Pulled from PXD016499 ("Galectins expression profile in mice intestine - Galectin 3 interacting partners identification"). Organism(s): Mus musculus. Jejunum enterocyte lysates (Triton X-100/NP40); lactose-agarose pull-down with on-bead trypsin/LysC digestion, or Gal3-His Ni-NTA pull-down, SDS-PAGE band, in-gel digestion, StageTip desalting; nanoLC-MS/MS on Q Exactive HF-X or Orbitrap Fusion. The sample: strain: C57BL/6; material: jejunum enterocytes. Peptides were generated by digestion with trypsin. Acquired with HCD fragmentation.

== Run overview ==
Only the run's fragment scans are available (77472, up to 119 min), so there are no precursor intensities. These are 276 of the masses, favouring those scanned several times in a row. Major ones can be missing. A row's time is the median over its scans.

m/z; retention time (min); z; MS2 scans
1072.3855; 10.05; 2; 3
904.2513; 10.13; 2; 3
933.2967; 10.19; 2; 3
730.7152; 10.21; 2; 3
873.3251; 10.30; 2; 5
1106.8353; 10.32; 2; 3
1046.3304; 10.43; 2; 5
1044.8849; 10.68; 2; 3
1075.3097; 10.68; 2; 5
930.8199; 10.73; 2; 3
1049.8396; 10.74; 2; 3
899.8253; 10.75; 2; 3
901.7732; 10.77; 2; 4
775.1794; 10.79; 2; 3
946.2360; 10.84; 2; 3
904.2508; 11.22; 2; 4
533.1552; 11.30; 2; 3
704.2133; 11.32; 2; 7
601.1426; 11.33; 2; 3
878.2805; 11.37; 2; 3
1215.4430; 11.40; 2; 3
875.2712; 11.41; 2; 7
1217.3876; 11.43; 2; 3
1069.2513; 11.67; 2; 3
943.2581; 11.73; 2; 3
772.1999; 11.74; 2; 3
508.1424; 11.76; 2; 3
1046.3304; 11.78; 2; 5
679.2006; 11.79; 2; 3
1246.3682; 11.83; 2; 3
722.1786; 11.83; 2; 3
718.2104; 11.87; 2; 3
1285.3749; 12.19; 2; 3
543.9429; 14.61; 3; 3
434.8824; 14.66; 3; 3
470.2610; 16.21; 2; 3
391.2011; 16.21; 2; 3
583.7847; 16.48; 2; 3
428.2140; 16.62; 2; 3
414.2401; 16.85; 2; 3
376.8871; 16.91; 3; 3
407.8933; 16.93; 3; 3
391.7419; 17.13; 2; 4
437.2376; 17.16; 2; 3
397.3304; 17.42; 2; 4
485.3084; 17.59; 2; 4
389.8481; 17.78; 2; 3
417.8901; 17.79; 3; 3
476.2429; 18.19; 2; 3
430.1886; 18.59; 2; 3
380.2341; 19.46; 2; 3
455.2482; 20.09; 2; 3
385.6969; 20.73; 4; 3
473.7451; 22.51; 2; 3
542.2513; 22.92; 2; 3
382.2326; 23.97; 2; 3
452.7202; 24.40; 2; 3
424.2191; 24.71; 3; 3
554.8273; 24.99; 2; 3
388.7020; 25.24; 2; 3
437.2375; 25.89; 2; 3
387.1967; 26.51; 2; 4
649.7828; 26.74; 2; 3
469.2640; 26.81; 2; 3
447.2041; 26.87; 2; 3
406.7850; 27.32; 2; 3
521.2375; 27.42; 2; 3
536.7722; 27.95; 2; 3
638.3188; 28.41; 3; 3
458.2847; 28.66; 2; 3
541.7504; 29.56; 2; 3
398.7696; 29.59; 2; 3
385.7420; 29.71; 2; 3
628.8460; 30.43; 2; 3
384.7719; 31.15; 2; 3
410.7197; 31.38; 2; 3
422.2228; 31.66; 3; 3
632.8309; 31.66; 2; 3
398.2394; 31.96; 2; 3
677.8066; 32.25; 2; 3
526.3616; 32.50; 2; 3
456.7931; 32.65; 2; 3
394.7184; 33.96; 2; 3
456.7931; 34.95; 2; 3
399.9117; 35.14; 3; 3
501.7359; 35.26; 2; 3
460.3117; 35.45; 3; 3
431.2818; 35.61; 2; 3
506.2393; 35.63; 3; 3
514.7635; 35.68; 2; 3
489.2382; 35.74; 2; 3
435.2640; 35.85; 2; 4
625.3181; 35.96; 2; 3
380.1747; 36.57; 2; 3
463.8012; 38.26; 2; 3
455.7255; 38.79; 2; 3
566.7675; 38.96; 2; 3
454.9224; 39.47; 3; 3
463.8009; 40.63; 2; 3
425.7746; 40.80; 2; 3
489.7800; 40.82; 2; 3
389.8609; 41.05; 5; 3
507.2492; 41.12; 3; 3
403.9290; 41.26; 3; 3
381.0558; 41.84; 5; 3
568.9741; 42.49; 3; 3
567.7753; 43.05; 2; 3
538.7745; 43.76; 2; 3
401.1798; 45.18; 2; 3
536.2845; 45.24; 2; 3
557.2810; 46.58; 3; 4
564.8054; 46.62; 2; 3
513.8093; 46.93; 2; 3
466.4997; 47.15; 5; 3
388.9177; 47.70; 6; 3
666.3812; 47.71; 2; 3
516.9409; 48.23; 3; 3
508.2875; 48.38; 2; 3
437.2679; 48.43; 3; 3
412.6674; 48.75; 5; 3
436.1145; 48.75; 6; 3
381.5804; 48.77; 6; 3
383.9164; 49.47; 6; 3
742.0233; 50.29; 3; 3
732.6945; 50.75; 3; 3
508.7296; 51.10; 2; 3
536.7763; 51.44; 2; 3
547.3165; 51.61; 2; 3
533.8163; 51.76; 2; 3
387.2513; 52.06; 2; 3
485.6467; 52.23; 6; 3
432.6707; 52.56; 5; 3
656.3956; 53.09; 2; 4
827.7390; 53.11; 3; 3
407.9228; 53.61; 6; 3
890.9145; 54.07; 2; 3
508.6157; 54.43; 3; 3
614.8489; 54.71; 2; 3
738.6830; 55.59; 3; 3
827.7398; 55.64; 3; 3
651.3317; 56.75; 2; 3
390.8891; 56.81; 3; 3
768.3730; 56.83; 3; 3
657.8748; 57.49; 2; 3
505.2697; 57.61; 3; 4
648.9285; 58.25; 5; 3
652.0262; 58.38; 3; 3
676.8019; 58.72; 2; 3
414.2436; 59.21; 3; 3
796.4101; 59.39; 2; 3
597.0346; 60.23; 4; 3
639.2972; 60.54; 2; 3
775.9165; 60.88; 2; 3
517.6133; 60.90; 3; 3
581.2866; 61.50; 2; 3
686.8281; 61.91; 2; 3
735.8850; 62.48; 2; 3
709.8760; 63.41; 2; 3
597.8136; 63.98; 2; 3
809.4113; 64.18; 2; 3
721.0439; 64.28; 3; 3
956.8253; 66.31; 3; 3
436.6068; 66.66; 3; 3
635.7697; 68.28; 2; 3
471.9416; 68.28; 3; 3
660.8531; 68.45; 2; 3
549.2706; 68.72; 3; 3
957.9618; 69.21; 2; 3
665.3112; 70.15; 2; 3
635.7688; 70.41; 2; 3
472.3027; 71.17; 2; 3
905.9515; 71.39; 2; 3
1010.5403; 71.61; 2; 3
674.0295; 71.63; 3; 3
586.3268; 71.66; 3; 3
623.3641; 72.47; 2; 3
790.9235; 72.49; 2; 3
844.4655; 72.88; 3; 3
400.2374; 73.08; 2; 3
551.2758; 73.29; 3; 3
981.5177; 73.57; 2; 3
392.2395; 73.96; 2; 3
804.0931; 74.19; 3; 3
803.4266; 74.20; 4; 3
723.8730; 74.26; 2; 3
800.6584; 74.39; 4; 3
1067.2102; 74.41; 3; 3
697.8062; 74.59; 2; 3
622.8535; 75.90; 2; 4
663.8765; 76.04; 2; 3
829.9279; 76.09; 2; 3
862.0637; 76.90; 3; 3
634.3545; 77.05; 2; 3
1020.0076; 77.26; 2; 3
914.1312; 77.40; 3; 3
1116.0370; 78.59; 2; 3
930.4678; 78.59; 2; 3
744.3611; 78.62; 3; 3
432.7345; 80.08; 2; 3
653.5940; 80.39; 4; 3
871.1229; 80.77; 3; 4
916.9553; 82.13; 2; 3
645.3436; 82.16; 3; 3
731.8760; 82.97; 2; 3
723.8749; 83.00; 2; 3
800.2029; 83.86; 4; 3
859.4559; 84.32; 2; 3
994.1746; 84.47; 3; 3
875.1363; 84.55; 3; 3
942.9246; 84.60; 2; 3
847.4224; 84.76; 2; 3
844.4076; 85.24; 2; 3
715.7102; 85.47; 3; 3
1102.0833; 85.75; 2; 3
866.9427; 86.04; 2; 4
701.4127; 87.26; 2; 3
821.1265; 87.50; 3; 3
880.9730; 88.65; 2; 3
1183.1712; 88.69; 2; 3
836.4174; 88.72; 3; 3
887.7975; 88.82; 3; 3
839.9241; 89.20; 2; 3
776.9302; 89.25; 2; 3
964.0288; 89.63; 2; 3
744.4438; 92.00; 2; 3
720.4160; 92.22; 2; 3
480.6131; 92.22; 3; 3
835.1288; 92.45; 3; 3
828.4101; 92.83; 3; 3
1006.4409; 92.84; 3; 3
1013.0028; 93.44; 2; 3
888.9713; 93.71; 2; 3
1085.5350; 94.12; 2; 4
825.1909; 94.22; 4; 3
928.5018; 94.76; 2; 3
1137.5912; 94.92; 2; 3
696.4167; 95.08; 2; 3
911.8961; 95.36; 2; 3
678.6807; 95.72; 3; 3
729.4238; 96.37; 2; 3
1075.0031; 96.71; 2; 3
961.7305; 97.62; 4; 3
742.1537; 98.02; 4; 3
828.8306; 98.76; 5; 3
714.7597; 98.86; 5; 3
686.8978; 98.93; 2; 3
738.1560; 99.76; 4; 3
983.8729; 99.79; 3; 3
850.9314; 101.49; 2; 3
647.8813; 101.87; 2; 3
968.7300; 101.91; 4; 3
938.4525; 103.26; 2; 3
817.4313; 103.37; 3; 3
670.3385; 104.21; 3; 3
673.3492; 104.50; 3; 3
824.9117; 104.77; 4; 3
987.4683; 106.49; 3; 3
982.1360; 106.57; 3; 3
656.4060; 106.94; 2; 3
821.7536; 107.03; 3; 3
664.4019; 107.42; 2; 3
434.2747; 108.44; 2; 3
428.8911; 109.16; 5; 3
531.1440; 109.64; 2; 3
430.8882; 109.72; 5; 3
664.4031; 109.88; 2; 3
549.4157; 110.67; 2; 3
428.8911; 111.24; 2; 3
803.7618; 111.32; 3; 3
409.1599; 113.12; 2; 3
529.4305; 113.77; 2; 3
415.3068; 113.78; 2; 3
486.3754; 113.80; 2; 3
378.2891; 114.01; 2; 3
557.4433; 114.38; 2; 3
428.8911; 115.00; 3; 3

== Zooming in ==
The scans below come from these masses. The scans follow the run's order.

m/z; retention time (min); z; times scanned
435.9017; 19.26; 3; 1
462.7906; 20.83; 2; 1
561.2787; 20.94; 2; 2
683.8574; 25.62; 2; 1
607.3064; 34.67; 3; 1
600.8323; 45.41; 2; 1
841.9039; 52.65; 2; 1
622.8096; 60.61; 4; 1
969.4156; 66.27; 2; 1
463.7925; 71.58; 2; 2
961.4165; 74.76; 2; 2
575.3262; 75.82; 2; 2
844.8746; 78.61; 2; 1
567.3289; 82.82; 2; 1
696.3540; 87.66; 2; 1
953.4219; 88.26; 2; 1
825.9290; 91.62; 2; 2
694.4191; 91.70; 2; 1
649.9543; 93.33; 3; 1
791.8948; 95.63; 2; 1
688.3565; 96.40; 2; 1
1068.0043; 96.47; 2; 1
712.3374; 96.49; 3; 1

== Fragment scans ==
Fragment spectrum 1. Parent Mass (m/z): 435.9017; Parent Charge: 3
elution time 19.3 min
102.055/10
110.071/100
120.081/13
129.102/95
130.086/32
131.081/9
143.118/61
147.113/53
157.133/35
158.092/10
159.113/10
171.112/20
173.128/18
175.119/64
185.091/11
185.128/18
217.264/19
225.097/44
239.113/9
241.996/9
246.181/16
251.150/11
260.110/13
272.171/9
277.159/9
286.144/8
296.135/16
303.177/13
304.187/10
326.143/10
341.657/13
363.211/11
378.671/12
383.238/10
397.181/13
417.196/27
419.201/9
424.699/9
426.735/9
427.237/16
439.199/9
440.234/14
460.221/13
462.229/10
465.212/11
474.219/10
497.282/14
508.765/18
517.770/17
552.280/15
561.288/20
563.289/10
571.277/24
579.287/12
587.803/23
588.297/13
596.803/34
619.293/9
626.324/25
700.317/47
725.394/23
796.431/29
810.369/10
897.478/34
Fragment matches: 147.113 [y1 +K]; 246.181 [y2 +V]; 383.238 [y3 +H]; 497.282 [y4 +N]; 626.324 [y5 +E]; 725.394 [y6 +V]; 796.431 [y7 +A]; 897.478 [y8 +T]; 517.770 [y9++ +H]; 561.288 [y10++ +S]; 596.803 [y11++ +A]; 185.128 [b2 +LA]; 462.229 [b9++]; 129.102 [y1-H2O]; 130.086 [y1-NH3]; 440.234 [y8-H2O++]; 508.765 [y9-H2O++]; 552.280 [y10-H2O++]; 587.803 [y11-H2O++]; 588.297 [y11-NH3++]; 563.289 [b6-H2O]; 157.133 [a2]; 143.118 [internal AV-CO]; 171.112 [internal AV]; 225.097 [internal SH]; 239.113 [internal HT]; 296.135 [internal ASH]; 326.143 [internal SHT]; 397.181 [internal ASHT]; 102.055 [immonium E]; 110.071 [immonium H]
Plausible peptides:
1. LASHTAVENHVK | 0.99

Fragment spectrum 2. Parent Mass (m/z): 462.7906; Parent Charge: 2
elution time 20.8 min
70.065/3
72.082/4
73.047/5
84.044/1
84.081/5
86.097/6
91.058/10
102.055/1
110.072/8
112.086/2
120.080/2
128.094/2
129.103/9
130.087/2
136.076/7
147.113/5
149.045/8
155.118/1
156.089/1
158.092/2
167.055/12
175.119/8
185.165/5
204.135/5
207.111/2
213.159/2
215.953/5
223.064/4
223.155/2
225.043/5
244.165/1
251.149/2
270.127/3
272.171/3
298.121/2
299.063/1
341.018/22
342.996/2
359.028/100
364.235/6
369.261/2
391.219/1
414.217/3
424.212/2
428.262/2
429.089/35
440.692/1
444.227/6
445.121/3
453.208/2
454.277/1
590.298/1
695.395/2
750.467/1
Fragment matches: 175.119 [y1 +R]; 428.262 [y4 +PVG]; 213.159 [b2 +VI]; 369.261 [b3 +R]; 750.467 [b7]; 158.092 [y1-NH3]; 695.395 [y6-NH3]; 185.165 [a2]; 454.277 [p-NH3++]; 70.065 [immonium P]; 72.082 [immonium V]; 84.044 [immonium Q-NH3]; 86.097 [immonium L/I]; 112.086 [immonium R-NH3]
Plausible peptides:
1. VIRQPVGR | 0.90

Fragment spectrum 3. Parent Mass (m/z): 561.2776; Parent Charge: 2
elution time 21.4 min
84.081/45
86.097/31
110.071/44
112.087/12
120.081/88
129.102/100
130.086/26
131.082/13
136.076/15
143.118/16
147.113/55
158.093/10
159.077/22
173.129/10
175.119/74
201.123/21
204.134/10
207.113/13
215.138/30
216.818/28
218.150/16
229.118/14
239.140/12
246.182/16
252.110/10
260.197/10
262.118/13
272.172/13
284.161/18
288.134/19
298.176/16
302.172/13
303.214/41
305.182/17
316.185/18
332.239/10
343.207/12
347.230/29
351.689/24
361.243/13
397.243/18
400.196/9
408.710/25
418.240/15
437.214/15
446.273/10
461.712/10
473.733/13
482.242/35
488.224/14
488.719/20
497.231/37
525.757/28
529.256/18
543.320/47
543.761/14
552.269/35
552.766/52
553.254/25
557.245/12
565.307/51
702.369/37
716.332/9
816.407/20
Fragment matches: 147.113 [y1 +K]; 303.214 [y2 +R]; 418.240 [y3 +D]; 565.307 [y4 +F]; 702.369 [y5 +H]; 351.689 [y5++]; 816.407 [y6 +N]; 408.710 [y6++]; 482.242 [y7++ +F]; 525.757 [y8++ +S]; 159.077 [b2 +AS]; 557.245 [b5 +FNH]; 488.224 [b8++ +FDR]; 129.102 [y1-H2O]; 130.086 [y1-NH3]; 400.196 [y6-NH3++]; 473.733 [y7-NH3++]; 288.134 [b3-H2O]; 131.082 [a2]; 552.269 [p-H2O++]; 552.766 [p-NH3++]; 252.110 [internal NH]; 262.118 [internal FN]; 84.081 [immonium K-NH3]; 110.071 [immonium H]; 112.087 [immonium R-NH3]; 120.081 [immonium F]
Plausible peptides:
1. ASFNHFDRK | 0.99

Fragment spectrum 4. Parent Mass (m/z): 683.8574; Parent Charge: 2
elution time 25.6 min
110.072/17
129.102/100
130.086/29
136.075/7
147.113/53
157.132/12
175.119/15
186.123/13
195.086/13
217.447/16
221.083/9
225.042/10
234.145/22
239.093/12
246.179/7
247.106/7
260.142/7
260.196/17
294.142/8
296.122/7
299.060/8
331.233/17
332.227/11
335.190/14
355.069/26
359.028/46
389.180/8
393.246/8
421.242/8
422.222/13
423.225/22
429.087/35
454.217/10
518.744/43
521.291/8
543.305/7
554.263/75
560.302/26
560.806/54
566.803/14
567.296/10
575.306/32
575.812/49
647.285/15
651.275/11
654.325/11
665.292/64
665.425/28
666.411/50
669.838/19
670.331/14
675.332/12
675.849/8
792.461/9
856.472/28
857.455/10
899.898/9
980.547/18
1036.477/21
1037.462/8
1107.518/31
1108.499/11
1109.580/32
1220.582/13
Fragment matches: 147.113 [y1 +K]; 260.196 [y2 +I]; 331.233 [y3 +A]; 195.086 [b2 +GH]; 454.217 [b8++]; 1036.477 [b9 +E]; 518.744 [b9++]; 1107.518 [b10 +A]; 554.263 [b10++]; 1220.582 [b11 +I]; 129.102 [y1-H2O]; 130.086 [y1-NH3]; 675.332 [p-NH3++]; 110.072 [immonium H]
Plausible peptides:
1. GHNEREIAEAIK | 0.90

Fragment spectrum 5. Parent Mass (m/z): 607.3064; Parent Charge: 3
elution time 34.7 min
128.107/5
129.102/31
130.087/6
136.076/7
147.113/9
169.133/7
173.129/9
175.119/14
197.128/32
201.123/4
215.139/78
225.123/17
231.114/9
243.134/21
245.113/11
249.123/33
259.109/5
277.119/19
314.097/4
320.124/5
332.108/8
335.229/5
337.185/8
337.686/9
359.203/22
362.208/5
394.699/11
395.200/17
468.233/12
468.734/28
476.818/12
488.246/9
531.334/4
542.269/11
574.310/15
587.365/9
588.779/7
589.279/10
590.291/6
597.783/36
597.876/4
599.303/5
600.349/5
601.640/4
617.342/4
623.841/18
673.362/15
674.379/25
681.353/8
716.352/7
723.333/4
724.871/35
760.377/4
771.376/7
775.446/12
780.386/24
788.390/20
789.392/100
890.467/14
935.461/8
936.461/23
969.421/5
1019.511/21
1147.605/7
Fragment matches: 147.113 [y1 +K]; 587.365 [y5]; 775.446 [y7 +TS]; 890.467 [y8 +D]; 1019.511 [y9 +E]; 1147.605 [y10 +K]; 574.310 [y10++]; 623.841 [y11++ +V]; 681.353 [y12++ +D]; 724.871 [y13++ +S]; 789.392 [y14++ +E]; 243.134 [b2 +[Acetyl]-SL]; 129.102 [y1-H2O]; 130.087 [y1-NH3]; 716.352 [y13-NH3++]; 780.386 [y14-H2O++]; 225.123 [b2-H2O]; 215.139 [a2]; 314.097 [internal ESD-H2O]; 332.108 [internal ESD]
Plausible peptides:
1. [Acetyl]-SLESDVKEDTSGNLRK | 0.80

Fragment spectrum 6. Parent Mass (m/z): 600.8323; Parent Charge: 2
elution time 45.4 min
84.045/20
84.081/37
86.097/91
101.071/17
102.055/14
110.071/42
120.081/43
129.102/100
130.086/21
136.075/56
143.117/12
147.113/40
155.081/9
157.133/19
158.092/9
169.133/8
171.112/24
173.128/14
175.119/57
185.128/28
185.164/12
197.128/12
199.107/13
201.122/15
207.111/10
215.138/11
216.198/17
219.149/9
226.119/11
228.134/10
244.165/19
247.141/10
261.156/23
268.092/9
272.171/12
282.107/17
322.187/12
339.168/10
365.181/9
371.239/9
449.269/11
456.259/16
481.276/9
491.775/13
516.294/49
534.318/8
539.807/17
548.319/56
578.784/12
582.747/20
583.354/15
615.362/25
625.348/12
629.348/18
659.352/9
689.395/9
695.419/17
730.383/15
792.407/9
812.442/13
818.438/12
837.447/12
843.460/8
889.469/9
Fragment matches: none made
Plausible peptides: no confident match

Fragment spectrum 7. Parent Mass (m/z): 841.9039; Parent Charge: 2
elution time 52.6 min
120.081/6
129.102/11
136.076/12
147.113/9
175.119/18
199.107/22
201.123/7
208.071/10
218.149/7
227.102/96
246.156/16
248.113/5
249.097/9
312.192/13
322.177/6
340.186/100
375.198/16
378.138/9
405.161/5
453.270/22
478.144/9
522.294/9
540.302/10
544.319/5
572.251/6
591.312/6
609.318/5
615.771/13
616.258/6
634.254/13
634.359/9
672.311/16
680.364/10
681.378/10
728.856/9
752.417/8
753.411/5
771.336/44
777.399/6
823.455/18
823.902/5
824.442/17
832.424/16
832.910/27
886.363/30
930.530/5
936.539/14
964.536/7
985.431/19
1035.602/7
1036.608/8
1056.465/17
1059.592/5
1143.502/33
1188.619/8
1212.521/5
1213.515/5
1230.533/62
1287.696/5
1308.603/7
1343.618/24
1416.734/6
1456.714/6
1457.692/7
Fragment matches: 175.119 [y1 +R]; 246.156 [y2 +A]; 375.198 [y3 +E]; 771.336 [y7]; 886.363 [y8 +D]; 985.431 [y9 +V]; 1056.465 [y10 +A]; 1143.502 [y11 +S]; 572.251 [y11++]; 1230.533 [y12 +S]; 615.771 [y12++]; 1343.618 [y13 +L]; 672.311 [y13++]; 728.856 [y14++ +L]; 227.102 [b2 +[Delta:H(2)C(2)]-EA]; 340.186 [b3 +L]; 453.270 [b4 +L]; 540.302 [b5 +S]; 1308.603 [b13]; 1212.521 [y12-H2O]; 1213.515 [y12-NH3]; 322.177 [b3-H2O]; 522.294 [b5-H2O]; 609.318 [b6-H2O]; 680.364 [b7-H2O]; 199.107 [a2]; 312.192 [a3]; 201.123 [internal LS]
Plausible peptides:
1. [Delta:H(2)C(2)]-EALLSSAVDHGSDEAR | 0.90

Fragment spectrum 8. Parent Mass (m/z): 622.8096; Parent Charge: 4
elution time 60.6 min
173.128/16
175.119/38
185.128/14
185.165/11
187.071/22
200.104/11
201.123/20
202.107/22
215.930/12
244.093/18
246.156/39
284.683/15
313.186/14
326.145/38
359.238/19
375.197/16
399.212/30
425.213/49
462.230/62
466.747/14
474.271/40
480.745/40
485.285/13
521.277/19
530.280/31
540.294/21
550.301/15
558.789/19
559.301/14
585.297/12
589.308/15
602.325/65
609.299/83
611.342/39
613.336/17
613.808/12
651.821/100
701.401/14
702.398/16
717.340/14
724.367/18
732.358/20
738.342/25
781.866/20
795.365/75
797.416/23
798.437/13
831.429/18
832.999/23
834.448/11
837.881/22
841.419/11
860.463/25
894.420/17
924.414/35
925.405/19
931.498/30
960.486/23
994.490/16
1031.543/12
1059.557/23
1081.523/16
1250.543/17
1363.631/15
Fragment matches: 175.119 [y1 +R]; 246.156 [y2 +A]; 359.238 [y3 +L]; 474.271 [y4 +D]; 602.325 [y5 +Q]; 701.401 [y6 +V]; 841.419 [y14++]; 326.145 [b3 +STH]; 425.213 [b4 +V]; 837.881 [b15++]; 894.420 [b16++ +L]; 585.297 [y5-NH3]
Plausible peptides:
1. STHVPVGEDQVQHMELVQDLAR | 0.90
Probably mixed in: ALQASALAAWGGK/2 at m/z 622.34, with 185.128 [b2]; 313.186 [b3]; 589.308 [y6]; 702.398 [y7]; 860.463 [y9]; 931.498 [y10]; 1059.557 [y11]

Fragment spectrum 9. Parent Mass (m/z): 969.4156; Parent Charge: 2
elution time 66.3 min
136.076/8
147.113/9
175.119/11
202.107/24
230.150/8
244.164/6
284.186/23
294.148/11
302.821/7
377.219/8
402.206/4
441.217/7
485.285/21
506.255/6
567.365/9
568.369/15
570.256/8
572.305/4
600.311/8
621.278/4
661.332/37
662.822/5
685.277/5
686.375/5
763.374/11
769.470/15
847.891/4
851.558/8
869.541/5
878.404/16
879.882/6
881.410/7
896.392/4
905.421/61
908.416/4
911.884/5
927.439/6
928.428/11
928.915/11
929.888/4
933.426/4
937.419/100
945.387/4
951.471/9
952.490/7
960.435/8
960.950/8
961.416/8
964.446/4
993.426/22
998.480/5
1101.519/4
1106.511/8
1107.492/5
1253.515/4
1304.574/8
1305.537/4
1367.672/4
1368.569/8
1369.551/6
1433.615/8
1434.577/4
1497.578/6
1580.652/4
Fragment matches: 147.113 [y1 +K]; 294.148 [y2 +M[Oxidation]]; 441.217 [y3 +F]; 570.256 [y4 +E]; 685.277 [y5 +D]; 600.311 [b5]; 763.374 [b6 +Y]; 878.404 [b7 +D]; 993.426 [b8 +D]; 1106.511 [b9 +L]; 1368.569 [b11 +M[Oxidation]D]; 230.150 [y2-CH4SO]; 377.219 [y3-CH4SO]; 881.410 [y7-CH4SO]; 1434.577 [y11-NH3]; 1304.574 [b11-CH4SO]; 1433.615 [b12-CH4SO]; 937.419 [p-CH4SO++]; 485.285 [internal RSQL]; 136.076 [immonium Y]
Plausible peptides:
1. DRSQLYDDLM[Oxidation]DEFM[Oxidation]K | 0.99

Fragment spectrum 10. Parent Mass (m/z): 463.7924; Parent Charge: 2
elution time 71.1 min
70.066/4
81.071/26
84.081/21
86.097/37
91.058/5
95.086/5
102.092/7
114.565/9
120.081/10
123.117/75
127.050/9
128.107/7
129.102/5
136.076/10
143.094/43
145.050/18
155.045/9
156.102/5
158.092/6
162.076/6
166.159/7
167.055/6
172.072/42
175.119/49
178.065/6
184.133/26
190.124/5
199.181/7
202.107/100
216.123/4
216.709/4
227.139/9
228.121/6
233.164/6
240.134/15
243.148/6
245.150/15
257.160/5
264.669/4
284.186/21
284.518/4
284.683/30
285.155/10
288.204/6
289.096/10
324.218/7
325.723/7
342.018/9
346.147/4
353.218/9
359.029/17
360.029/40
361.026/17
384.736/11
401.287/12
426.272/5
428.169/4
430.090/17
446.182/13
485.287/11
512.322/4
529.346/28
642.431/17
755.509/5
Fragment matches: 175.119 [y1 +R]; 288.204 [y2 +L]; 401.287 [y3 +L]; 529.346 [y4 +Q]; 642.431 [y5 +L]; 755.509 [y6 +L]; 172.072 [b2 +GN]; 285.155 [b3 +L]; 158.092 [y1-NH3]; 512.322 [y4-NH3]; 155.045 [b2-NH3]; 257.160 [a3]; 86.097 [immonium L/I]
Plausible peptides:
1. GNLLQLLR | 0.99

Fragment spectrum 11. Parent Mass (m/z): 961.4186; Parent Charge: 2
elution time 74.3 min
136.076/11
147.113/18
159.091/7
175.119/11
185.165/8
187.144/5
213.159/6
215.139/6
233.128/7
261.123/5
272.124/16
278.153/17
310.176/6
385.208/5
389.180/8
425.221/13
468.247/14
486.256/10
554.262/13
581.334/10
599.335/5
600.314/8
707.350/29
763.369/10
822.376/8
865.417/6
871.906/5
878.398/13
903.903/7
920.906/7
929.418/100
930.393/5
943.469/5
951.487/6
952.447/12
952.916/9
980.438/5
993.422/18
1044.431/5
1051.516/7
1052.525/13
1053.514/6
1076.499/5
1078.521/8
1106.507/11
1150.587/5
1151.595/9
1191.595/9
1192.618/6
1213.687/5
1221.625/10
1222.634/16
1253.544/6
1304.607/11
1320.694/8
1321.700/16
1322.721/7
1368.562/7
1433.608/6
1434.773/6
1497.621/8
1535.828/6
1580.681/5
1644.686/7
Relative to scan 9, the neutral mass is about 15.99 Da lighter. Shared peaks include scan 9's b5, b6, b7, b8, b9, b11 and y1. Shifted by that mass: that scan's y2 to 278.153, y3 to 425.221, y4 to 554.262.
Fragment matches: 147.113 [y1 +K]; 278.153 [y2 +M]; 425.221 [y3 +F]; 554.262 [y4 +E]; 929.418 [y7 +LM[Oxidation]D]; 1044.431 [y8 +D]; 903.903 [y14++]; 600.314 [b5]; 763.369 [b6 +Y]; 878.398 [b7 +D]; 993.422 [b8 +D]; 1106.507 [b9 +L]; 1253.544 [b10 +M[Oxidation]]; 1368.562 [b11 +D]; 1497.621 [b12 +E]; 1644.686 [b13 +F]; 261.123 [y2-NH3]; 980.438 [y8-CH4SO]; 871.906 [y14-CH4SO++]; 1433.608 [b12-CH4SO]; 1580.681 [b13-CH4SO]; 1078.521 [a9]; 952.916 [p-NH3++]; 136.076 [immonium Y]
Plausible peptides:
1. DRSQLYDDLM[Oxidation]DEFMK | 0.99

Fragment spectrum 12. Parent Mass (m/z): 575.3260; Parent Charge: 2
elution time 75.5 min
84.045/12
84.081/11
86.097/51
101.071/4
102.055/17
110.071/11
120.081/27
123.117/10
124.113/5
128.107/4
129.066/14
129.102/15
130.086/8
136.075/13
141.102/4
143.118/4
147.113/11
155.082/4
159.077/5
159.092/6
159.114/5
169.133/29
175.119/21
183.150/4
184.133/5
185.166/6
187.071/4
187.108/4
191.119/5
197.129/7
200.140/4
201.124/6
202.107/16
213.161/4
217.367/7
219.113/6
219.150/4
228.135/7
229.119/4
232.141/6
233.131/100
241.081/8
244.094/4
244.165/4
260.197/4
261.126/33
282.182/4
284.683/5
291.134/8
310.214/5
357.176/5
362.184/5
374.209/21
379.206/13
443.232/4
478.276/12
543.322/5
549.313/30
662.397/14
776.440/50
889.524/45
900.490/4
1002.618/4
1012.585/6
Fragment matches: 175.119 [y1 +R]; 232.141 [y2 +G]; 379.206 [y3 +F]; 478.276 [y4 +V]; 549.313 [y5 +A]; 662.397 [y6 +L]; 776.440 [y7 +N]; 889.524 [y8 +I]; 261.126 [b2 +M[Oxidation]I]; 374.209 [b3 +I]; 362.184 [y3-NH3]; 197.129 [b2-CH4SO]; 310.214 [b3-CH4SO]; 233.131 [a2]; 543.322 [p-CH4SO++]; 200.140 [internal IN-CO]; 228.135 [internal IN]; 86.097 [immonium L/I]; 120.081 [immonium F]
Plausible peptides:
1. M[Oxidation]IINLAVFGR | 0.99

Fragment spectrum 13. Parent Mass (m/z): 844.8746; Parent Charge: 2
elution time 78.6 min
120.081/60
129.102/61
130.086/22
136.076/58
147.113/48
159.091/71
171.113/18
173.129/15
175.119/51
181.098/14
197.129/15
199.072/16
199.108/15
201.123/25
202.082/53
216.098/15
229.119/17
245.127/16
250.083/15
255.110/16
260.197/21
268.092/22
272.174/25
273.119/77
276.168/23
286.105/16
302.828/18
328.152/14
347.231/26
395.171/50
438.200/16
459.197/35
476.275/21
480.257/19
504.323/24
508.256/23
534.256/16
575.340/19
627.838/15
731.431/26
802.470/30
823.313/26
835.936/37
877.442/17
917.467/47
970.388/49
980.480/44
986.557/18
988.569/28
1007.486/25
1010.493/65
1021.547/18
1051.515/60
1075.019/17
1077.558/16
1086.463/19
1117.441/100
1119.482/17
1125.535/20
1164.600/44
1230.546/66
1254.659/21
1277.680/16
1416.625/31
Fragment matches: 175.119 [y1 +R]; 276.168 [y2 +T]; 534.256 [y4 +EE]; 970.388 [y7 +FC[Carbamidomethyl]E]; 1230.546 [y9 +IF]; 1416.625 [y10 +W]; 202.082 [b2 +NS]; 273.119 [b3 +A]; 459.197 [b4 +W]; 255.110 [b3-H2O]; 245.127 [a3]; 120.081 [immonium F]; 159.091 [immonium W]
Plausible peptides:
1. NSAWIFFC[Carbamidomethyl]EEETR | 0.99

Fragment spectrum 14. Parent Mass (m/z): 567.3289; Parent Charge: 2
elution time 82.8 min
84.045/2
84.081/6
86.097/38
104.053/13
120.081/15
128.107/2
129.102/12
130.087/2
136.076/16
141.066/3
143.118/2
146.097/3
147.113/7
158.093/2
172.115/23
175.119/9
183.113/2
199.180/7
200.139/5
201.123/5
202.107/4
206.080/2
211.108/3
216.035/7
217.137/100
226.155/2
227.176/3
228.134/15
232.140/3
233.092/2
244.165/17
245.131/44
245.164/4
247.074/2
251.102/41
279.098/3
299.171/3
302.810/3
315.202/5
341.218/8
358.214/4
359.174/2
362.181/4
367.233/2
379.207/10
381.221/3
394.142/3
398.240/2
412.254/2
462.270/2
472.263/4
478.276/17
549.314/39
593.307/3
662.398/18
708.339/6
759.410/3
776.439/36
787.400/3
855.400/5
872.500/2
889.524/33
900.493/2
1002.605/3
Relative to scan 12, this peptide measures about 15.99 Da lighter. Recurring here: that scan's y1, y2, y3, y4, y5, y6, y7 and y8. Moved by the same mass: scan 12's b2 to 245.131, b3 to 358.214.
Fragment matches: 175.119 [y1 +R]; 232.140 [y2 +G]; 379.207 [y3 +F]; 478.276 [y4 +V]; 549.314 [y5 +A]; 662.398 [y6 +L]; 776.439 [y7 +N]; 889.524 [y8 +I]; 1002.605 [y9 +I]; 245.131 [b2 +MI]; 358.214 [b3 +I]; 158.093 [y1-NH3]; 362.181 [y3-NH3]; 759.410 [y7-NH3]; 872.500 [y8-NH3]; 217.137 [a2]; 199.180 [internal II-CO]; 200.139 [internal IN-CO]; 227.176 [internal II]; 228.134 [internal IN]; 299.171 [internal NLA]; 341.218 [internal IIN]; 398.240 [internal NLAV]; 412.254 [internal INLA]; 86.097 [immonium L/I]; 104.053 [immonium M]; 120.081 [immonium F]
Plausible peptides:
1. MIINLAVFGR | 0.99
Probably mixed in: DYFDMFAPK/2 at m/z 567.25, with 147.113 [y1]; 244.165 [y2]; 279.098 [b2]; 315.202 [y3]; 462.270 [y4]; 593.307 [y5]; 708.339 [y6]; 855.400 [y7]

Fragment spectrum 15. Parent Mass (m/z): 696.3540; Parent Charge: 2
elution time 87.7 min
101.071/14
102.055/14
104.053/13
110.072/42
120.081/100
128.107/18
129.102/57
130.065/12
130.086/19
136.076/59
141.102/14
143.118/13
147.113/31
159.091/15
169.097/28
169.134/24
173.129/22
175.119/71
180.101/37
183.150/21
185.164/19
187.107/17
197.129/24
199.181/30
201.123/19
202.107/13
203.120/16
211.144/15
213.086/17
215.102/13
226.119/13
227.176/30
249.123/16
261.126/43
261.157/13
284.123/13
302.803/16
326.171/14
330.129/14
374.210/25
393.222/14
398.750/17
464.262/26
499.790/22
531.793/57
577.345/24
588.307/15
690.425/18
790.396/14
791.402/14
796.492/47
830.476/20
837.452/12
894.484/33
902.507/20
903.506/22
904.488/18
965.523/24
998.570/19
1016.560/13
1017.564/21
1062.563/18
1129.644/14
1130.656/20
Fragment matches: 175.119 [y1 +R]; 393.222 [y3 +AF]; 464.262 [y4 +A]; 577.345 [y5 +L]; 690.425 [y6 +L]; 837.452 [y7 +M[Oxidation]]; 894.484 [y8 +G]; 965.523 [y9 +A]; 1062.563 [y10 +P]; 531.793 [y10++]; 215.102 [b2 +VD]; 330.129 [b3 +D]; 998.570 [y10-CH4SO]; 499.790 [y10-CH4SO++]; 187.107 [a2]; 226.119 [internal PAG]; 284.123 [internal DPA]; 374.210 [internal M[Oxidation]LL]; 104.053 [immonium M]; 120.081 [immonium F]
Plausible peptides:
1. VDDPAGM[Oxidation]LLAAFR | 0.99

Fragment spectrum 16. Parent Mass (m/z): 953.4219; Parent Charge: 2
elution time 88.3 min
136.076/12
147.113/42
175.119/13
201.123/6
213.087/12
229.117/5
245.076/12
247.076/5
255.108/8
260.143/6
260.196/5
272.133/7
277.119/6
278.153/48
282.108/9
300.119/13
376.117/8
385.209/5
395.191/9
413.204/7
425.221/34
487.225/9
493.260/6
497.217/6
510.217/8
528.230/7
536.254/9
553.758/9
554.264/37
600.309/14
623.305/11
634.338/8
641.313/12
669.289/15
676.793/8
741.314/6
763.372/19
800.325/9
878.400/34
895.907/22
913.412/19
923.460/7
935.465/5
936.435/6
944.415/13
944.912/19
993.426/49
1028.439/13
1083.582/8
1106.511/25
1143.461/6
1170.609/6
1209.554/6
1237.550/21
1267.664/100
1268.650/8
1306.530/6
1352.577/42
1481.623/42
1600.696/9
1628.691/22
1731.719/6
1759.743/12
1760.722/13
Relative to scan 11, the neutral mass is about 15.99 Da lighter. The peaks in common include scan 11's b6, b7, b8, b9, y1, y2, y3 and y4. Moved by the same mass: scan 11's b10 to 1237.550, b11 to 1352.577, b12 to 1481.623, b13 to 1628.691, y7 to 913.412.
Fragment matches: 147.113 [y1 +K]; 278.153 [y2 +M]; 425.221 [y3 +F]; 554.264 [y4 +E]; 669.289 [y5 +D]; 800.325 [y6 +M]; 913.412 [y7 +L]; 1028.439 [y8 +D]; 1143.461 [y9 +D]; 1306.530 [y10 +Y]; 895.907 [y14++]; 272.133 [b2 +DR]; 487.225 [b4 +SQ]; 600.309 [b5 +L]; 763.372 [b6 +Y]; 878.400 [b7 +D]; 993.426 [b8 +D]; 497.217 [b8++]; 1106.511 [b9 +L]; 553.758 [b9++]; 1237.550 [b10 +M]; 1352.577 [b11 +D]; 676.793 [b11++]; 1481.623 [b12 +E]; 741.314 [b12++]; 1628.691 [b13 +F]; 1759.743 [b14 +M]; 260.143 [y2-H2O]; 536.254 [y4-H2O]; 255.108 [b2-NH3]; 1209.554 [a10]; 1600.696 [a13]; 944.415 [p-H2O++]; 944.912 [p-NH3++]; 201.123 [internal DL-CO]; 229.117 [internal DL]; 245.076 [internal DE]; 247.076 [internal MD]; 277.119 [internal EF]; 376.117 [internal MDE]; 136.076 [immonium Y]
Plausible peptides:
1. DRSQLYDDLMDEFMK | 0.99

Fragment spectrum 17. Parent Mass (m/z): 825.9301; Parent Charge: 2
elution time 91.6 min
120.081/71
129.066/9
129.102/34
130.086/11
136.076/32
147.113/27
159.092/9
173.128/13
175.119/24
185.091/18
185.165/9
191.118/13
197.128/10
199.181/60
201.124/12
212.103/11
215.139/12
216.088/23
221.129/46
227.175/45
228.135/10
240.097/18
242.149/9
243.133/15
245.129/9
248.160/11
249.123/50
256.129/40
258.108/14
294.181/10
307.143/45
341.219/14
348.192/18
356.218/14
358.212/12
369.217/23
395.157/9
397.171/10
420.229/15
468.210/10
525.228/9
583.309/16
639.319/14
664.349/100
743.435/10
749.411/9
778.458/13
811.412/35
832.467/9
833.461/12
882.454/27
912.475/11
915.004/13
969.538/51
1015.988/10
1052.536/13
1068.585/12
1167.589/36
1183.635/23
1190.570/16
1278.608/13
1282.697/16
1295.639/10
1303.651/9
Fragment matches: 147.113 [y1 +K]; 749.411 [y6]; 912.475 [y7 +Y]; 1190.570 [y9 +DY]; 1303.651 [y10 +I]; 249.123 [b2 +TF]; 348.192 [b3 +V]; 129.102 [y1-H2O]; 130.086 [y1-NH3]; 221.129 [a2]; 120.081 [immonium F]; 136.076 [immonium Y]
Plausible peptides:
1. TFVIDYYFEVVQK | 0.90

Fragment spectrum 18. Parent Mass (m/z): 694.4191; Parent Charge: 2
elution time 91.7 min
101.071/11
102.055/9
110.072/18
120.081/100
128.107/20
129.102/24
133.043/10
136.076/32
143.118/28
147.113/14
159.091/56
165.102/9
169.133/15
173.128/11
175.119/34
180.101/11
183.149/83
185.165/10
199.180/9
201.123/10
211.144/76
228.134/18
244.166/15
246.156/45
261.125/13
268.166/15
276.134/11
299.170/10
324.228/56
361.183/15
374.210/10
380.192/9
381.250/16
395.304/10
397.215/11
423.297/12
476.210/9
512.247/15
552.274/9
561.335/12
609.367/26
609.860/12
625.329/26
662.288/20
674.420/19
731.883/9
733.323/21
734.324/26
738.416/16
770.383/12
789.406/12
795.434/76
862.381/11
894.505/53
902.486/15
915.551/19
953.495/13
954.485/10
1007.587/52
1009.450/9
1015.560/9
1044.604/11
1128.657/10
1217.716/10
Fragment matches: 147.113 [y1 +K]; 244.166 [y2 +P]; 397.215 [y3 +H[Oxidation]]; 512.247 [y4 +D]; 625.329 [y5 +L]; 738.416 [y6 +L]; 795.434 [y7 +G]; 894.505 [y8 +V]; 1007.587 [y9 +L]; 1217.716 [y11 +PI]; 609.367 [y11++]; 268.166 [b3 +GIP]; 381.250 [b4 +I]; 129.102 [y1-H2O]; 380.192 [y3-NH3]; 143.118 [a2]; 324.228 [internal IPI]; 423.297 [internal PILV]; 110.072 [immonium H]
Plausible peptides:
1. GIPILVGLLDH[Oxidation]PK | 0.75

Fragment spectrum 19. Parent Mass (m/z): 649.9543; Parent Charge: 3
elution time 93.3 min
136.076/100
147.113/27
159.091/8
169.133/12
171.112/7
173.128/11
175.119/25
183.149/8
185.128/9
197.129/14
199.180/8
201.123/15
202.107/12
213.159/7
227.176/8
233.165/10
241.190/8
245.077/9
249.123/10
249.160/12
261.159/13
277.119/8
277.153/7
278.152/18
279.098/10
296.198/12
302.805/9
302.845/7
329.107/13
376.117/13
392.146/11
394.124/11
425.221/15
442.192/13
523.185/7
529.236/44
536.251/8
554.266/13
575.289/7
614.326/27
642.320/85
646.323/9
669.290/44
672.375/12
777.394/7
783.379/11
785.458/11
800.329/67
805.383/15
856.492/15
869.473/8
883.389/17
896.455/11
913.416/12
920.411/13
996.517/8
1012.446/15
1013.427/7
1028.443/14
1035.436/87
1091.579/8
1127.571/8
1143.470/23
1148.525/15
Against scan 16, the neutral mass is about 42.01 Da heavier. Recurring here: scan 16's y2, y3, y4, y5, y6, y7, y8 and y9. Shifted by that mass: that scan's b4 to 529.236, b5 to 642.320, b6 to 805.383, b7 to 920.411, b8 to 1035.436.
Fragment matches: 147.113 [y1 +K]; 278.152 [y2 +M]; 425.221 [y3 +F]; 554.266 [y4 +E]; 669.290 [y5 +D]; 800.329 [y6 +M]; 913.416 [y7 +L]; 1028.443 [y8 +D]; 1143.470 [y9 +D]; 529.236 [b4]; 642.320 [b5 +L]; 805.383 [b6 +Y]; 920.411 [b7 +D]; 1035.436 [b8 +D]; 1148.525 [b9 +L]; 536.251 [y4-H2O]; 614.326 [a5]; 245.077 [internal DE]; 249.123 [internal EF-CO]; 249.160 [internal LY-CO]; 277.119 [internal EF]; 277.153 [internal LY]; 279.098 [internal YD]; 376.117 [internal MDE]; 392.146 [internal DEF]; 394.124 [internal YDD]; 523.185 [internal MDEF]; 136.076 [immonium Y]
Plausible peptides:
1. [Acetyl]-DRSQLYDDLMDEFMK | 0.70

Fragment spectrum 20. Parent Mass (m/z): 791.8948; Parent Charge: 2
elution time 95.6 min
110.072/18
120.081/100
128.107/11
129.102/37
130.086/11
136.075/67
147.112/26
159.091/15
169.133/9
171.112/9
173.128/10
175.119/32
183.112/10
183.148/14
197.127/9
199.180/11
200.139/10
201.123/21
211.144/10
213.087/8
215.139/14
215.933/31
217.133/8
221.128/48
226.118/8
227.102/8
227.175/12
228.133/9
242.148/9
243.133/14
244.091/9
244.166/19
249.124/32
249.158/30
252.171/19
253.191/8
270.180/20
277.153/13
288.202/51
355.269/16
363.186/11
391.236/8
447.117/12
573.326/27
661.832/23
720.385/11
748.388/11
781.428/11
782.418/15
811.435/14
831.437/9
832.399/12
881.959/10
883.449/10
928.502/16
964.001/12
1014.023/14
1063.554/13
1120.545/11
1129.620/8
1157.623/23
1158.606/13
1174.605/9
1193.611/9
Fragment matches: 147.112 [y1 +K]; 363.186 [y3 +SE]; 573.326 [y5 +PI]; 720.385 [y6 +F]; 883.449 [y7 +Y]; 277.153 [b2 +YI]; 129.102 [y1-H2O]; 130.086 [y1-NH3]; 249.158 [a2]; 120.081 [immonium F]; 136.075 [immonium Y]
Plausible peptides:
1. YIEFFYFPISEK | 0.99

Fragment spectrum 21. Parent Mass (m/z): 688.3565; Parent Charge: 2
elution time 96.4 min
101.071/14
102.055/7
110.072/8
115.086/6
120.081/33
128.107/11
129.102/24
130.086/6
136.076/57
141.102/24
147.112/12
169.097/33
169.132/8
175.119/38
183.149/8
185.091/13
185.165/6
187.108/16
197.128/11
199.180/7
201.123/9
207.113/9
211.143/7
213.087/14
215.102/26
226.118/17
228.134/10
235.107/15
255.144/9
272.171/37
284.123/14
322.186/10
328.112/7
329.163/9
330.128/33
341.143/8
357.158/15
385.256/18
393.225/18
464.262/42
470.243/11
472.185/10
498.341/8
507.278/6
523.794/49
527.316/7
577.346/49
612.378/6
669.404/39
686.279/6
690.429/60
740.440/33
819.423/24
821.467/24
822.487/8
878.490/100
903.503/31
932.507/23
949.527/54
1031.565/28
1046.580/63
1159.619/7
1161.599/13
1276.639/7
Against scan 15, this peptide measures about 16.00 Da lighter. Shared peaks include scan 15's b2, b3, y1, y3, y4, y5 and y6. Moved by the same mass, divided by the ion's charge: that scan's y7 to 821.467, y8 to 878.490, y9 to 949.527, y10 to 1046.580, y10++ to 523.794.
Fragment matches: 175.119 [y1 +R]; 322.186 [y2 +F]; 393.225 [y3 +A]; 464.262 [y4 +A]; 577.346 [y5 +L]; 690.429 [y6 +L]; 821.467 [y7 +M]; 878.490 [y8 +G]; 949.527 [y9 +A]; 1046.580 [y10 +P]; 523.794 [y10++]; 1161.599 [y11 +D]; 1276.639 [y12 +D]; 215.102 [b2 +VD]; 330.128 [b3 +D]; 686.279 [b7]; 932.507 [y9-NH3]; 187.108 [a2]; 141.102 [internal PA-CO]; 169.097 [internal PA]; 185.091 [internal DP-CO]; 213.087 [internal DP]; 226.118 [internal PAG]; 284.123 [internal DPA]; 328.112 [internal DDP]; 341.143 [internal DPAG]; 357.158 [internal PAGM]; 470.243 [internal PAGML]; 120.081 [immonium F]
Plausible peptides:
1. VDDPAGMLLAAFR | 0.99
Probably mixed in: KVADLYELVQYAGNIIPR/3 at m/z 688.05, with 272.171 [y2]; 385.256 [y3]; 498.341 [y4]; 527.316 [b5]; 612.378 [y5]; 669.404 [y6]; 740.440 [y7]; 819.423 [b7]; 903.503 [y8]; 1031.565 [y9]

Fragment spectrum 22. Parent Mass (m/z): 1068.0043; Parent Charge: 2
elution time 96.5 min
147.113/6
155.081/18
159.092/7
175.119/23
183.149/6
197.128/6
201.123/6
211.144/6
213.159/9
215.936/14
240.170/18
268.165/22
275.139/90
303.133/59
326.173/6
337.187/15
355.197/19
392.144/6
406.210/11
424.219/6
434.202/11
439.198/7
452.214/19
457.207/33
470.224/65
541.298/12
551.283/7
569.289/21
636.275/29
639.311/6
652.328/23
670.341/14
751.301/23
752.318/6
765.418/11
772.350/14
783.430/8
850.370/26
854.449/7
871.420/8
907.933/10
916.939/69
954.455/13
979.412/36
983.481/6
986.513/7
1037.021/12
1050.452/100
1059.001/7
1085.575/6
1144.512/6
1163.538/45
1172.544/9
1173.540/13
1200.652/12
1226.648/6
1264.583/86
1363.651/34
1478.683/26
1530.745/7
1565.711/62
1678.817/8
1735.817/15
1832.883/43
Fragment matches: 175.119 [y1 +R]; 636.275 [y5]; 751.301 [y6 +D]; 850.370 [y7 +V]; 979.412 [y8 +E]; 1050.452 [y9 +A]; 1163.538 [y10 +I]; 1264.583 [y11 +T]; 1363.651 [y12 +V]; 1478.683 [y13 +D]; 1565.711 [y14 +S]; 1735.817 [y16 +GL]; 1832.883 [y17 +P]; 916.939 [y17++]; 303.133 [b2 +[Delta:H(2)C(2)]-EF]; 457.207 [b4 +PG]; 772.350 [b7 +LSD]; 871.420 [b8 +V]; 907.933 [y17-H2O++]; 439.198 [b4-H2O]; 639.311 [b6-H2O]; 954.455 [b9-H2O]; 275.139 [a2]; 1059.001 [p-H2O++]; 155.081 [internal PG]; 201.123 [internal LS]; 268.165 [internal PGL]; 355.197 [internal PGLS]; 470.224 [internal PGLSD]; 569.289 [internal PGLSDV]
Plausible peptides:
1. [Delta:H(2)C(2)]-EFPGLSDVTIAEVDC[Carbamidomethyl]TAER | 0.85

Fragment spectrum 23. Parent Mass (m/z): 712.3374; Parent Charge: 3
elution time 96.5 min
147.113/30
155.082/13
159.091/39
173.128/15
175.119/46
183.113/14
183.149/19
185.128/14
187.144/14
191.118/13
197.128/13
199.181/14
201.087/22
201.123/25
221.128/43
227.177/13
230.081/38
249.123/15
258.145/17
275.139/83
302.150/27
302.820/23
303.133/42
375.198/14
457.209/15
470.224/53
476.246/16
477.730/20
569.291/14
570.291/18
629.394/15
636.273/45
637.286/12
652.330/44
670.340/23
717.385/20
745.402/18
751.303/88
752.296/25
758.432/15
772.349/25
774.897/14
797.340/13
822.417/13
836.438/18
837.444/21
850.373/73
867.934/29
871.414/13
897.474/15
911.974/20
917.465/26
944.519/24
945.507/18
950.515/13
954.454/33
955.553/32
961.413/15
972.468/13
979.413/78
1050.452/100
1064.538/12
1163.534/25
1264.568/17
Same neutral mass as scan 22, in a different charge state and at about the same time. Shared peaks include that scan's b8, y1, y5, y6, y7, y8, y9 and y10.
Fragment matches: 175.119 [y1 +R]; 375.198 [y3 +AE]; 476.246 [y4 +T]; 636.273 [y5 +C[Carbamidomethyl]]; 751.303 [y6 +D]; 850.373 [y7 +V]; 979.413 [y8 +E]; 1050.452 [y9 +A]; 1163.534 [y10 +I]; 303.133 [b2 +[Delta:H(2)C(2)]-EF]; 457.209 [b4 +PG]; 570.291 [b5 +L]; 772.349 [b7 +SD]; 871.414 [b8 +V]; 972.468 [b9 +T]; 961.413 [y8-H2O]; 954.454 [b9-H2O]; 275.139 [a2]; 155.082 [internal PG]; 173.128 [internal LS-CO]; 183.113 [internal LS-H2O]; 185.128 [internal IA]; 201.087 [internal AE]; 201.123 [internal LS]; 258.145 [internal GLS]; 302.150 [internal FPG]; 470.224 [internal PGLSD]; 569.291 [internal PGLSDV]
Plausible peptides:
1. [Delta:H(2)C(2)]-EFPGLSDVTIAEVDC[Carbamidomethyl]TAER | 0.85

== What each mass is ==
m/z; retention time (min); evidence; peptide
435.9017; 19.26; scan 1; LASHTAVENHVK
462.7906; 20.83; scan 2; VIRQPVGR
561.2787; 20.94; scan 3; ASFNHFDRK
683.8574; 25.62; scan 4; GHNEREIAEAIK
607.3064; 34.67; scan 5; [Acetyl]-SLESDVKEDTSGNLRK (uncertain)
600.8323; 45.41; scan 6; unlabelled
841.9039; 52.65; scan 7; [Delta:H(2)C(2)]-EALLSSAVDHGSDEAR
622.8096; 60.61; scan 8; STHVPVGEDQVQHMELVQDLAR
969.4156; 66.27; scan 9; DRSQLYDDLM[Oxidation]DEFM[Oxidation]K
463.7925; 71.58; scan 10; GNLLQLLR
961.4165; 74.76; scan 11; DRSQLYDDLM[Oxidation]DEFMK
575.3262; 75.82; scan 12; M[Oxidation]IINLAVFGR
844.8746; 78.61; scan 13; NSAWIFFC[Carbamidomethyl]EEETR
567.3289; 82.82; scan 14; MIINLAVFGR
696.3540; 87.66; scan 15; VDDPAGM[Oxidation]LLAAFR
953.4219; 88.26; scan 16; DRSQLYDDLMDEFMK
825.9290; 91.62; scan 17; TFVIDYYFEVVQK
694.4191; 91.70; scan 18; GIPILVGLLDH[Oxidation]PK (uncertain)
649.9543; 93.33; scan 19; [Acetyl]-DRSQLYDDLMDEFMK (uncertain)
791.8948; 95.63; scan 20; YIEFFYFPISEK
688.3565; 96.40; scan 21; VDDPAGMLLAAFR
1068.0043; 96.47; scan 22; [Delta:H(2)C(2)]-EFPGLSDVTIAEVDC[Carbamidomethyl]TAER
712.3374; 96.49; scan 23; [Delta:H(2)C(2)]-EFPGLSDVTIAEVDC[Carbamidomethyl]TAER